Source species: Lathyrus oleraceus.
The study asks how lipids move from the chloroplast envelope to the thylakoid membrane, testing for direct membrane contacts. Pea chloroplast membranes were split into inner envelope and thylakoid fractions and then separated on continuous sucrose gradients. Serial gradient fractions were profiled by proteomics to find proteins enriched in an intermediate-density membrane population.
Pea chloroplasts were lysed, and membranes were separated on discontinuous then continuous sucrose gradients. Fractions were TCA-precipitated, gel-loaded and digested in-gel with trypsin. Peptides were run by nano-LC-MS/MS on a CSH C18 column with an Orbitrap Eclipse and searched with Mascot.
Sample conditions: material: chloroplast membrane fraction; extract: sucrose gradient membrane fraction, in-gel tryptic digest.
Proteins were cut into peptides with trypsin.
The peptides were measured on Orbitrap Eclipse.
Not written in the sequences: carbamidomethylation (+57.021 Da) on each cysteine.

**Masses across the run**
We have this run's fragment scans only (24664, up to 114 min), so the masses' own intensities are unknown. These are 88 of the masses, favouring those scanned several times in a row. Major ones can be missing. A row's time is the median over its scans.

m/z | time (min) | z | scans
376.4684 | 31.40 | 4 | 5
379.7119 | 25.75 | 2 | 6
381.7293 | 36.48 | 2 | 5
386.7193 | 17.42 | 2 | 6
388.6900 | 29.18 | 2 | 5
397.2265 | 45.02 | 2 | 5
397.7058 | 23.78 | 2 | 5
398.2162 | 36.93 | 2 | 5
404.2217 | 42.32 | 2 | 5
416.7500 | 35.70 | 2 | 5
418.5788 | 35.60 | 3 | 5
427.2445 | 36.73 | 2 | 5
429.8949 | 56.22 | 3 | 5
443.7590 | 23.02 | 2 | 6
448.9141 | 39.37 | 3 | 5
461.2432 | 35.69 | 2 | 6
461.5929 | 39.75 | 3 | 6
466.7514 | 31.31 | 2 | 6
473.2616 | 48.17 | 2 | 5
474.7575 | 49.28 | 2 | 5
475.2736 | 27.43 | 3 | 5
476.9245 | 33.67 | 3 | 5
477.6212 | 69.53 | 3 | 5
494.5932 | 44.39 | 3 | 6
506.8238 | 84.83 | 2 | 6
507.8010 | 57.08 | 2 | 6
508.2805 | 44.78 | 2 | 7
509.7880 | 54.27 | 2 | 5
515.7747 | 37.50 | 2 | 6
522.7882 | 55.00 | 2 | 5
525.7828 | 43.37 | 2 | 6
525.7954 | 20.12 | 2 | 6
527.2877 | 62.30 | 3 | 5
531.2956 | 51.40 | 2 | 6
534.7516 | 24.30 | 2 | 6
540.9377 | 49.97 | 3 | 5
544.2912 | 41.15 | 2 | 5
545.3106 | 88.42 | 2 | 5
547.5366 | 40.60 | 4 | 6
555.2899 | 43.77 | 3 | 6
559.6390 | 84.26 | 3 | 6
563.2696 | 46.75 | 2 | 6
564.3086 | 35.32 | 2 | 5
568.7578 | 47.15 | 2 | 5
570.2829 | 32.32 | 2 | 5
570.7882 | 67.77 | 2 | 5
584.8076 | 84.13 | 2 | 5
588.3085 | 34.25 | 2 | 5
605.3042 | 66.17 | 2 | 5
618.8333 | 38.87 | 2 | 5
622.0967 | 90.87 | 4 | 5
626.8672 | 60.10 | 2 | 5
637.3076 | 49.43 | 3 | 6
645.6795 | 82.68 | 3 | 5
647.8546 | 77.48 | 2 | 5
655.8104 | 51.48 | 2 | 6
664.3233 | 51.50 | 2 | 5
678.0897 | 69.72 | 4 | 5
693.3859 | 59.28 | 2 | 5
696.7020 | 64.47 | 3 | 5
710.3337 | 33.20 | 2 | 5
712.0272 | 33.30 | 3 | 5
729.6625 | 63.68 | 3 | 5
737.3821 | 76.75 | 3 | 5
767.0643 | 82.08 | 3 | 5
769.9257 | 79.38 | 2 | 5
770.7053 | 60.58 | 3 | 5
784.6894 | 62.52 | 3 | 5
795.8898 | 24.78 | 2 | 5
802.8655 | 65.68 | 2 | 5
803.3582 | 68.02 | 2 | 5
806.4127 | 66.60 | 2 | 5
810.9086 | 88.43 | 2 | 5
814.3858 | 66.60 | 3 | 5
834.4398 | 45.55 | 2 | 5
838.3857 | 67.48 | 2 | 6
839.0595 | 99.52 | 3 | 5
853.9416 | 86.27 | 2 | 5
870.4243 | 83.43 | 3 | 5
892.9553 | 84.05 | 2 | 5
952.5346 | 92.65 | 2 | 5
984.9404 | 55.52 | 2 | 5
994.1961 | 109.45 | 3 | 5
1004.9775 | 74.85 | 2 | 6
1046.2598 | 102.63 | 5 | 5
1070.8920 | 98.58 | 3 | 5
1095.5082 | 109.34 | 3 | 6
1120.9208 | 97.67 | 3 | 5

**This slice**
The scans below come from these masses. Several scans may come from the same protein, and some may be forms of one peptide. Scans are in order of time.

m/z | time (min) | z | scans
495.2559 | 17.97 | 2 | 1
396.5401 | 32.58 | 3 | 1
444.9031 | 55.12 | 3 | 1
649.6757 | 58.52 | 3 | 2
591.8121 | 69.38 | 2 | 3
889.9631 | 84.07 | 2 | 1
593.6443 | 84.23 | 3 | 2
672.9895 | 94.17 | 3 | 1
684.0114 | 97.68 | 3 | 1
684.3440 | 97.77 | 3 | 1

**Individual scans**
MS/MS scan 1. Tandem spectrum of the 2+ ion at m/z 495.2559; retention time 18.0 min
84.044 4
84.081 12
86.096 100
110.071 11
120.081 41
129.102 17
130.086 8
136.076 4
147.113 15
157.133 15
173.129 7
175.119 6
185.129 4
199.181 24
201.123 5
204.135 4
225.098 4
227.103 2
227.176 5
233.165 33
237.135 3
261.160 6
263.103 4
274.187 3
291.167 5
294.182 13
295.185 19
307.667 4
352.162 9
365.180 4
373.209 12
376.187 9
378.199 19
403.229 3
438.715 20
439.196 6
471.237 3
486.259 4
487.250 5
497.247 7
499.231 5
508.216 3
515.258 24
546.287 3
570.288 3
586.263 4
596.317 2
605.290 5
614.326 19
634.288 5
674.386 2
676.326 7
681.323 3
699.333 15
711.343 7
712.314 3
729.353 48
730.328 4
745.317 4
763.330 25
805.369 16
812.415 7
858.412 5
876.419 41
Match: IFDVHSSGK [0.99]
From: ATP-dependent zinc metalloprotease FTSH 12 (KIW84_044279, A0A9D4XHG0)
Fragment assignments: 86.096 = Imm-L/I | 729.353 = y7 | 876.419 = y8 | 120.081 = Imm-F | 233.165 = a2 | 515.258 = y5 | 438.715 = y8++ | 614.326 = y6 | 378.199 = y4 | 129.102 = y1-H2O | 147.113 = y1 | 84.081 = Imm-K-NH3 | 110.071 = Imm-H | 352.162 = DVH internal | 376.187 = b3 | 130.086 = y1-NH3 | 497.247 = y5-H2O | 711.343 = y7-H2O | 261.160 = b2 | 439.196 = DVHS internal | 858.412 = y8-H2O | 499.231 = FDVH internal | 291.167 = y3 | 225.098 = HS internal | 263.103 = FD internal | 204.135 = y2 | 307.667 = y6++ | 365.180 = y7++ | 237.135 = VH internal | 596.317 = y6-H2O
Likely also present: AIEASDEVR [z=2] - 175.119 = y1 | 185.129 = b2 | 274.187 = y2 | 403.229 = y3 | 605.290 = y5 | 676.326 = y6 | 805.369 = y7

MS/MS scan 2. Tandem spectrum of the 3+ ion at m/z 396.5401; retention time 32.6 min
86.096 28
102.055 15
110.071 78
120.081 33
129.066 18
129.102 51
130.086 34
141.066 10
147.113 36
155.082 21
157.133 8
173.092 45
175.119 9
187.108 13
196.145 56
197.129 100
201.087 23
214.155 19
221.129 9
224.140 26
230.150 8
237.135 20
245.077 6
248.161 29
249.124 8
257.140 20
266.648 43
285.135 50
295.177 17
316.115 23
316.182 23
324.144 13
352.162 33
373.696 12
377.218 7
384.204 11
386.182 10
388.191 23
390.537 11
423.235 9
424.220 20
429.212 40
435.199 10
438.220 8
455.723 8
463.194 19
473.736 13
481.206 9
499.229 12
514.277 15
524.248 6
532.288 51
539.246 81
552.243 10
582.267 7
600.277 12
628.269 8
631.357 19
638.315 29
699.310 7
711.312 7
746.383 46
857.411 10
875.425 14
Match: QLAEDVHFTK [0.99]
From: ATP-dependent zinc metalloprotease FTSH 12 (KIW84_044279, A0A9D4XHG0)
Fragment assignments: 539.246 = b5-H2O | 110.071 = Imm-H | 532.288 = y4 | 129.102 = y1-H2O | 285.135 = HF internal | 746.383 = y6 | 173.092 = AE-CO internal | 266.648 = y4++ | 429.212 = y7-H2O++ | 147.113 = y1 | 130.086 = y1-NH3 | 120.081 = Imm-F | 352.162 = DVH internal | 248.161 = y2 | 638.315 = b6-H2O | 86.096 = Imm-L/I | 224.140 = b2-H2O | 316.182 = y5++ | 388.191 = b7-H2O++ | 201.087 = AE internal | 316.115 = AED internal | 257.140 = HF-CO internal | 237.135 = VH internal | 424.220 = b4-H2O | 214.155 = a2 | 631.357 = y5 | 295.177 = b3-H2O | 514.277 = y4-H2O | 102.055 = Imm-E | 875.425 = y7 | 473.736 = y8++ | 373.696 = y6++ | 499.229 = DVHF internal | 384.204 = VHF internal | 390.537 = parent-H2O+++ | 857.411 = y7-H2O | 386.182 = HFT internal | 221.129 = FT-CO internal | 481.206 = EDVH internal | 230.150 = y2-H2O | 438.220 = y7++ | 249.124 = FT internal | 377.218 = y3-H2O | 245.077 = ED internal

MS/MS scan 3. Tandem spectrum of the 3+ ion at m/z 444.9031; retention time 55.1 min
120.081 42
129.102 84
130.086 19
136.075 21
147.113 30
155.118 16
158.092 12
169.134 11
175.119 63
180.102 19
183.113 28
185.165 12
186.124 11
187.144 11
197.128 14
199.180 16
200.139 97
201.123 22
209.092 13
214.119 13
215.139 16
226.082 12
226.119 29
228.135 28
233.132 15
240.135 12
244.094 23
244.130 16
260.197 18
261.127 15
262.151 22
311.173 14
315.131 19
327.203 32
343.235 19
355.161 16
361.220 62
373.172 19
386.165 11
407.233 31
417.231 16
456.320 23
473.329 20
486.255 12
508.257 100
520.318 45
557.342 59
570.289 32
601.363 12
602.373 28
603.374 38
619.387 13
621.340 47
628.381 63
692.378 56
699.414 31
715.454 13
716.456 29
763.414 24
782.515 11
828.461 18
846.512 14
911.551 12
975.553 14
Match: NLVNEAAIM[Oxidation]SVR [0.99]
From: ATP-dependent zinc metalloprotease FTSH 12 (KIW84_044279, A0A9D4XHG0)
Fragment assignments: 508.257 = y4 | 200.139 = a2 | 628.381 = y6-CH4SO | 175.119 = y1 | 361.220 = y3 | 557.342 = y5-CH4SO | 692.378 = y6 | 621.340 = y5 | 327.203 = b3 | 570.289 = b5 | 699.414 = y7-CH4SO | 228.135 = b2 | 763.414 = y7 | 315.131 = NEA internal | 828.461 = y8-CH4SO | 311.173 = y5++ | 158.092 = y1-NH3 | 386.165 = NEAA internal
Likely also present: IDKELNVIM[Oxidation]IK [z=3] - 147.113 = y1 | 260.197 = y2 | 407.233 = y3 | 486.255 = b4 | 520.318 = y4 | 619.387 = y5 | 846.512 = y7 | 975.553 = y8

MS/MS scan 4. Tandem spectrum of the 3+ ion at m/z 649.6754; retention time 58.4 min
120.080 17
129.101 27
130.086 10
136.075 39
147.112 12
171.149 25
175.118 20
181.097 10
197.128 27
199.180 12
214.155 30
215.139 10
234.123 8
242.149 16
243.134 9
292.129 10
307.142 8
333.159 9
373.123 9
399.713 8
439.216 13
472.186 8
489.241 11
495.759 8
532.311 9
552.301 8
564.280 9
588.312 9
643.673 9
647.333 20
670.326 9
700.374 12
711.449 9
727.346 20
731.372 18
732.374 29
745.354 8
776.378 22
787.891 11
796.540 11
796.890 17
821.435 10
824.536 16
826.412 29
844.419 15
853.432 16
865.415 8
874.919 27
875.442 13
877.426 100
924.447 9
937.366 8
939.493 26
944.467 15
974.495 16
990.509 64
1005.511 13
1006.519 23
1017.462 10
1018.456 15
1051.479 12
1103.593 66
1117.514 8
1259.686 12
Match: QLLEGM[Oxidation]GVLITEDEQKK [0.99]
From: ATP-dependent zinc metalloprotease FTSH 12 (KIW84_044279, A0A9D4XHG0)
Fragment assignments: 877.426 = y7 | 1103.593 = y9 | 990.509 = y8 | 214.155 = a2 | 826.412 = b8-H2O | 732.374 = y13++ | 129.101 = y1-H2O | 197.128 = IT-H2O internal | 939.493 = b9-H2O | 776.378 = y6 | 647.333 = y5 | 727.346 = b7-H2O | 796.890 = y14++ | 853.432 = y15++ | 242.149 = b2 | 844.419 = b8 | 439.216 = y7++ | 147.112 = y1 | 700.374 = y13-CH4SO++ | 1259.686 = y11 | 787.891 = y14-H2O++ | 821.435 = y15-CH4SO++ | 215.139 = IT internal | 130.086 = y1-NH3 | 643.673 = parent-H2O+++ | 243.134 = LE internal | 532.311 = y4 | 670.326 = b6-H2O | 552.301 = y9++ | 745.354 = b7 | 495.759 = y8++

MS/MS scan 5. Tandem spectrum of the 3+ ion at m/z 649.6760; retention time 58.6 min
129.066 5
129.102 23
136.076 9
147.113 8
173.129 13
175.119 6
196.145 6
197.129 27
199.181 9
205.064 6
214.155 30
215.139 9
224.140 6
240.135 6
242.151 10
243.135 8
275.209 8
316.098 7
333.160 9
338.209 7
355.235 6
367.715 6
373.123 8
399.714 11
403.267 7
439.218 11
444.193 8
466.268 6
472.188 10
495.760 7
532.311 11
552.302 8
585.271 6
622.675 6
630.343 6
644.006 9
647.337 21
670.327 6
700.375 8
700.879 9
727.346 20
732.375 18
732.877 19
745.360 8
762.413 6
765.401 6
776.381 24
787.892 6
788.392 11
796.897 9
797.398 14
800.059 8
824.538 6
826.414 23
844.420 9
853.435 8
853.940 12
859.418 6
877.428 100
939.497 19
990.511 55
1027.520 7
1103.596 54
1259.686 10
The same precursor as scan 4 and at about the same time. Recurring here: scan 4's y8, y8++, y9, y9++, y11, y13++, y14++ and y15++.
Match: QLLEGM[Oxidation]GVLITEDEQKK [0.99]
From: ATP-dependent zinc metalloprotease FTSH 12 (KIW84_044279, A0A9D4XHG0)
Fragment assignments: 877.428 = y7 | 990.511 = y8 | 1103.596 = y9 | 214.155 = a2 | 197.129 = IT-H2O internal | 776.381 = y6 | 129.102 = y1-H2O | 826.414 = b8-H2O | 647.337 = y5 | 727.346 = b7-H2O | 732.877 = y13++ 13C | 939.497 = b9-H2O | 732.375 = y13++ | 797.398 = y14++ 13C | 853.940 = y15++ 13C | 439.218 = y7++ | 532.311 = y4 | 788.392 = y14-H2O++ 13C | 242.151 = b2 | 1259.686 = y11 | 844.420 = b8 | 644.006 = parent-NH3+++ | 700.879 = y13-CH4SO++ 13C | 796.897 = y14++ | 215.139 = IT internal | 243.135 = LE internal | 745.360 = b7 | 147.113 = y1 | 700.375 = y13-CH4SO++ | 552.302 = y9++ | 275.209 = y2 | 853.435 = y15++ | 338.209 = b3-NH3 | 495.760 = y8++ | 403.267 = y3 | 670.327 = b6-H2O | 224.140 = b2-H2O | 630.343 = y11++ | 787.892 = y14-H2O++ | 859.418 = y7-H2O | 355.235 = b3 | 205.064 = GM[Oxidation] internal | 466.268 = b4-H2O

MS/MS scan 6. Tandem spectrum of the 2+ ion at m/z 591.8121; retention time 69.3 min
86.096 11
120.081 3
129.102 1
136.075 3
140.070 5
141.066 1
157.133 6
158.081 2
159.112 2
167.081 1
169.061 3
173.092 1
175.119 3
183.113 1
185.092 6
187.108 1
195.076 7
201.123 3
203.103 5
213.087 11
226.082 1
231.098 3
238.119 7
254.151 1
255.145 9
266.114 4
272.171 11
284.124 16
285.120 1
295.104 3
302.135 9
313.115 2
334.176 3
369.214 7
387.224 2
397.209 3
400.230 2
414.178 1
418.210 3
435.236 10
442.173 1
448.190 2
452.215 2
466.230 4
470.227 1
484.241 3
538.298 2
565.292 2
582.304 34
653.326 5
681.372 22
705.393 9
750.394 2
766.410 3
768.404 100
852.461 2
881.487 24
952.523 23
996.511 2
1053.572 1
Match: ETAISVFYPR [0.99]
From: ATP-dependent zinc metalloprotease FTSH 12 (KIW84_044279, A0A9D4XHG0)
Fragment assignments: 768.404 = y6 | 582.304 = y4 | 881.487 = y7 | 952.523 = y8 | 681.372 = y5 | 284.124 = b3-H2O | 213.087 = b2-H2O | 272.171 = y2 | 86.096 = Imm-L/I | 435.236 = y3 | 302.135 = b3 | 255.145 = y2-NH3 | 203.103 = a2 | 397.209 = b4-H2O | 175.119 = y1 | 136.075 = Imm-Y | 484.241 = b5-H2O | 120.081 = Imm-F | 231.098 = b2 | 201.123 = IS internal | 418.210 = y3-NH3 | 334.176 = SVF internal | 159.112 = SV-CO internal | 750.394 = y6-H2O | 183.113 = IS-H2O internal | 187.108 = SV internal | 1053.572 = y9 | 173.092 = TA internal

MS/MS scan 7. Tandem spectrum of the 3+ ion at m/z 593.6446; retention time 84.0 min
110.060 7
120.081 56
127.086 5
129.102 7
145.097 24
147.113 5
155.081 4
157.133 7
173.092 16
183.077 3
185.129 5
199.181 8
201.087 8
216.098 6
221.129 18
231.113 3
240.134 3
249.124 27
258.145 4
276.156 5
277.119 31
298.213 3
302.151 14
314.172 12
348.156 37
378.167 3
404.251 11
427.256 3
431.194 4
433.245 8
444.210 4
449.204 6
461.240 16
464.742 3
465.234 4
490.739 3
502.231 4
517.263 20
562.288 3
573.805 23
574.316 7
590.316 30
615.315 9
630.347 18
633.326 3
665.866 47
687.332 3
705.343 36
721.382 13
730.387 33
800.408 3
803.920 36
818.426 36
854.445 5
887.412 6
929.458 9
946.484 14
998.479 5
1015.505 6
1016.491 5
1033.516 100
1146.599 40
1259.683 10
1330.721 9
Match: ATFEALISQLDGEKEK [0.99]
From: ATP-dependent zinc metalloprotease FTSH 12 (KIW84_044279, A0A9D4XHG0)
Fragment assignments: 1033.516 = y9 | 120.081 = Imm-F | 665.866 = y12++ | 1146.599 = y10 | 348.156 = FEA internal | 803.920 = y14++ | 818.426 = y7 | 705.343 = y6 | 730.387 = y13++ | 277.119 = FE internal | 590.316 = y5 | 249.124 = TF internal | 145.097 = a2 | 573.805 = y10++ | 517.263 = y9++ | 221.129 = TF-CO internal | 630.347 = y11++ | 173.092 = b2 | 461.240 = FEAL internal | 946.484 = y8 | 302.151 = b3-H2O | 721.382 = y13-H2O++ | 314.172 = EAL internal | 404.251 = y3 | 1259.683 = y11 | 929.458 = y8-NH3 | 1330.721 = y12 | 615.315 = b6-H2O | 201.087 = EA internal | 129.102 = y1-H2O | 157.133 = AL-CO internal | 216.098 = SQ internal | 1015.505 = y9-H2O | 449.204 = b4 | 1016.491 = y9-NH3 | 854.445 = y15++ | 185.129 = AL internal | 276.156 = y2 | 147.113 = y1 | 444.210 = SQLD internal | 258.145 = y2-H2O | 155.081 = b2-H2O | 465.234 = y8-NH3++ | 431.194 = b4-H2O | 502.231 = b5-H2O | 183.077 = EA-H2O internal | 378.167 = TFE internal | 231.113 = TF-H2O internal | 633.326 = b6 | 687.332 = y6-H2O | 800.408 = y7-H2O | 298.213 = ALI internal | 427.256 = EALI internal | 464.742 = y8-H2O++

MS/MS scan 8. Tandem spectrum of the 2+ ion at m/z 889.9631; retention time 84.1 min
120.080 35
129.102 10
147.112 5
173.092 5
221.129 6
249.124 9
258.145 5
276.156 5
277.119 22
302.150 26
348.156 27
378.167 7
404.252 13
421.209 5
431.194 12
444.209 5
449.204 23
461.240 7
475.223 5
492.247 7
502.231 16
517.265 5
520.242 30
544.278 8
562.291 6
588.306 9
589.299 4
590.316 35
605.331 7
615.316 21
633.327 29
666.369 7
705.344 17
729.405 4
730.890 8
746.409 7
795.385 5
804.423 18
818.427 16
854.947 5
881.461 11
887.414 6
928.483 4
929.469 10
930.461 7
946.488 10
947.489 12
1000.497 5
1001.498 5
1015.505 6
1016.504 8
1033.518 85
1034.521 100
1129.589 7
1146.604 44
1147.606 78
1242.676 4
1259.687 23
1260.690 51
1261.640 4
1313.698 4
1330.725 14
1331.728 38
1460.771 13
Same neutral mass as scan 7, in a different charge state and at about the same time. The peaks in common include scan 7's y6, y7, y8, y9, y9++, y10, y11 and y12.
Match: ATFEALISQLDGEKEK [0.99]
From: ATP-dependent zinc metalloprotease FTSH 12 (KIW84_044279, A0A9D4XHG0)
Fragment assignments: 1034.521 = y9 13C | 1033.518 = y9 | 1146.604 = y10 | 120.080 = Imm-F | 590.316 = y5 | 520.242 = b5 | 633.327 = b6 | 348.156 = FEA internal | 302.150 = b3-H2O | 449.204 = b4 | 1259.687 = y11 | 277.119 = FE internal | 615.316 = b6-H2O | 705.344 = y6 | 502.231 = b5-H2O | 818.427 = y7 | 1330.725 = y12 | 404.252 = y3 | 431.194 = b4-H2O | 947.489 = y8 13C | 946.488 = y8 | 929.469 = y8-NH3 | 129.102 = y1-H2O | 249.124 = TF internal | 461.240 = FEAL internal | 605.331 = a6 | 378.167 = TFE internal | 492.247 = a5 | 746.409 = b7 | 1015.505 = y9-H2O | 221.129 = TF-CO internal | 444.209 = SQLD internal | 421.209 = a4 | 276.156 = y2 | 258.145 = y2-H2O | 147.112 = y1 | 517.265 = y9++ | 173.092 = b2 | 1313.698 = y12-NH3 | 928.483 = y8-H2O

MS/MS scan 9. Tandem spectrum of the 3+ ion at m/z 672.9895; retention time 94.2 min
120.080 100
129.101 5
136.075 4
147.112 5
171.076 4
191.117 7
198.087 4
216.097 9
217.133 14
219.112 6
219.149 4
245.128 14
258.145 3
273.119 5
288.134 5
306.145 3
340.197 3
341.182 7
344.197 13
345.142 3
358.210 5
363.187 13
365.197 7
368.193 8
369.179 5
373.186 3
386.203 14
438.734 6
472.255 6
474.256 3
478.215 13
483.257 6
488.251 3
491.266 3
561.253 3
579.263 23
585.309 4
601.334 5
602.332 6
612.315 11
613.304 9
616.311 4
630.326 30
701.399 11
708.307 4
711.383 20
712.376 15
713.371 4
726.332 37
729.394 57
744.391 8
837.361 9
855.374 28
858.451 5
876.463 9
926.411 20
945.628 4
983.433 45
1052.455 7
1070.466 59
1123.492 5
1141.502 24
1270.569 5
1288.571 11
Match: QSGLPFVFASGAEFTDSEK [0.99]
From: ATP-dependent zinc metalloprotease FTSH 12 (KIW84_044279, A0A9D4XHG0)
Fragment assignments: 120.080 = Imm-F | 1070.466 = y10 | 729.394 = b7 | 983.433 = y9 | 726.332 = y6 | 630.326 = b6 | 855.374 = y7 | 1141.502 = y11 | 579.263 = y5 | 711.383 = b7-H2O | 926.411 = y8 | 245.128 = a3 | 386.203 = b4 | 363.187 = y3 | 344.197 = PFV internal | 478.215 = y4 | 1288.571 = y12 | 612.315 = b6-H2O | 701.399 = a7 | 613.304 = b6-NH3 | 876.463 = b8 | 216.097 = b2 | 837.361 = y7-H2O | 368.193 = b4-H2O | 191.117 = FA-CO internal | 1052.455 = y10-H2O | 219.112 = FA internal | 602.332 = a6 | 483.257 = b5 | 1123.492 = y11-H2O | 288.134 = FAS-H2O internal | 129.101 = y1-H2O | 273.119 = b3 | 858.451 = b8-H2O | 1270.569 = y12-H2O | 147.112 = y1 | 358.210 = a4 | 369.179 = b4-NH3 | 198.087 = b2-H2O | 491.266 = PFVF internal | 306.145 = FAS internal | 561.253 = y5-H2O | 345.142 = SGAE internal | 258.145 = y2-H2O

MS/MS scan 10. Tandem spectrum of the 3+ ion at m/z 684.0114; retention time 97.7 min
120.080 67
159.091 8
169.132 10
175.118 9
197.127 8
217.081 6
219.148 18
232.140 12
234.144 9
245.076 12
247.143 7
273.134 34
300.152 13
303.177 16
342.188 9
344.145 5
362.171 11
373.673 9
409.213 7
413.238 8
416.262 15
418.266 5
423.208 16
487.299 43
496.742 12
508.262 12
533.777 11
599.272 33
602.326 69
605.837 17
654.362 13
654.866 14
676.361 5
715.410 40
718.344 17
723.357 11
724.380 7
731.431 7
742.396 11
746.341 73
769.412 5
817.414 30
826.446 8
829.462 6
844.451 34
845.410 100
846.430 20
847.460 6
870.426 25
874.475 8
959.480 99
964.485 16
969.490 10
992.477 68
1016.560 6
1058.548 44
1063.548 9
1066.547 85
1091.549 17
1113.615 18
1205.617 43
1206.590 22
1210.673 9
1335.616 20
Match: RNAPCFVFVDEIDAIAGR [0.99]
From: ATP-dependent zinc metalloprotease FTSH 12 (KIW84_044279, A0A9D4XHG0)
Fragment assignments: 845.410 = b7 | 959.480 = y9 | 746.341 = b6 | 602.326 = y6 | 992.477 = b8 | 120.080 = Imm-F | 1058.548 = y10 | 487.299 = y5 | 1205.617 = y11 | 715.410 = y7 | 844.451 = y8 | 599.272 = b5 | 817.414 = a7 | 1335.616 = b11 | 219.148 = FV-CO internal | 718.344 = a6 | 1091.549 = b9 | 423.208 = b7++ | 303.177 = y3 | 964.485 = a8 | 416.262 = y4 | 245.076 = DE internal | 496.742 = b8++ | 232.140 = y2 | 362.171 = FVD internal | 175.118 = y1 | 1063.548 = a9 | 342.188 = b3 | 373.673 = b6++ | 826.446 = y8-H2O | 247.143 = FV internal | 217.081 = DE-CO internal | 344.145 = VDE internal
Likely also present: LGELLDTPPPGLDEAIAISK [z=3] - 234.144 = y2 | 413.238 = b4 | 418.266 = y4 | 731.431 = y7 | 742.396 = b7 | 1016.560 = y10 | 1113.615 = y11 | 1210.673 = y12

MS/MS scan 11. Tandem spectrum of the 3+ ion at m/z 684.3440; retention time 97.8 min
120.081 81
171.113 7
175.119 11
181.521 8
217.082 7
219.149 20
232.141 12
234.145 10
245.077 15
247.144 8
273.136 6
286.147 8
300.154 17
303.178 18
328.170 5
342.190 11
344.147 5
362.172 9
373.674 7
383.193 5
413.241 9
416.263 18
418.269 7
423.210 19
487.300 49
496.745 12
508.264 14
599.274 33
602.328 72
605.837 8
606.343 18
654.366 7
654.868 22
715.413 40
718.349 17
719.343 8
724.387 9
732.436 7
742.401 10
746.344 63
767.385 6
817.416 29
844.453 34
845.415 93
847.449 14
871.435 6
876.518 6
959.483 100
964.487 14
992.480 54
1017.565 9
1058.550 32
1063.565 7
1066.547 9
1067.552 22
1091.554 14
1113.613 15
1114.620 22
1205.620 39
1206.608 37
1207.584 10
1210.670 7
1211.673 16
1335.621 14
Match: RNAPCFVFVDEIDAIAGR isolated at M+1 [0.99]
From: ATP-dependent zinc metalloprotease FTSH 12 (KIW84_044279, A0A9D4XHG0)
Fragment assignments: 959.483 = y9 | 845.415 = b7 | 120.081 = Imm-F | 602.328 = y6 | 746.344 = b6 | 992.480 = b8 | 487.300 = y5 | 715.413 = y7 | 1205.620 = y11 | 844.453 = y8 | 599.274 = b5 | 1058.550 = y10 | 817.416 = a7 | 219.149 = FV-CO internal | 423.210 = b7++ | 303.178 = y3 | 416.263 = y4 | 718.349 = a6 | 300.154 = IDA internal | 245.077 = DE internal | 1335.621 = b11 | 964.487 = a8 | 1091.554 = b9 | 232.141 = y2 | 496.745 = b8++ | 342.190 = b3 | 175.119 = y1 | 362.172 = FVD internal | 413.241 = IDAI internal | 247.144 = FV internal | 217.082 = DE-CO internal | 373.674 = b6++ | 344.147 = VDE internal

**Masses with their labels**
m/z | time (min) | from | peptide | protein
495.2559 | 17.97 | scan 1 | IFDVHSSGK | ATP-dependent zinc metalloprotease FTSH 12 (A0A9D4XHG0)
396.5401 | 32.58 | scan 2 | QLAEDVHFTK | ATP-dependent zinc metalloprotease FTSH 12 (A0A9D4XHG0)
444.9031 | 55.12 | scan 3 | NLVNEAAIM[Oxidation]SVR | ATP-dependent zinc metalloprotease FTSH 12 (A0A9D4XHG0)
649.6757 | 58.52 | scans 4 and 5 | QLLEGM[Oxidation]GVLITEDEQKK | ATP-dependent zinc metalloprotease FTSH 12 (A0A9D4XHG0)
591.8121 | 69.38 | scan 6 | ETAISVFYPR | ATP-dependent zinc metalloprotease FTSH 12 (A0A9D4XHG0)
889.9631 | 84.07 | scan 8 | ATFEALISQLDGEKEK | ATP-dependent zinc metalloprotease FTSH 12 (A0A9D4XHG0)
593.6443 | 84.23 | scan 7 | ATFEALISQLDGEKEK | ATP-dependent zinc metalloprotease FTSH 12 (A0A9D4XHG0)
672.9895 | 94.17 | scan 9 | QSGLPFVFASGAEFTDSEK | ATP-dependent zinc metalloprotease FTSH 12 (A0A9D4XHG0)
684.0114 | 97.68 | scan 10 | RNAPCFVFVDEIDAIAGR | ATP-dependent zinc metalloprotease FTSH 12 (A0A9D4XHG0)
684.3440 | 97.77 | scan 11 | RNAPCFVFVDEIDAIAGR isolated at M+1 | ATP-dependent zinc metalloprotease FTSH 12 (A0A9D4XHG0)

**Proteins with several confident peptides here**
- Scans 1, 2, 3, 4, 5, 6, 7, 8, 9, 10 and 11: 8 peptides of ATP-dependent zinc metalloprotease FTSH 12 (KIW84_044279, A0A9D4XHG0). These scans cover residues 531-549, 564-581, 591-606, 657-675, 690-701, 719-735 and 779-788 of its 990 residues.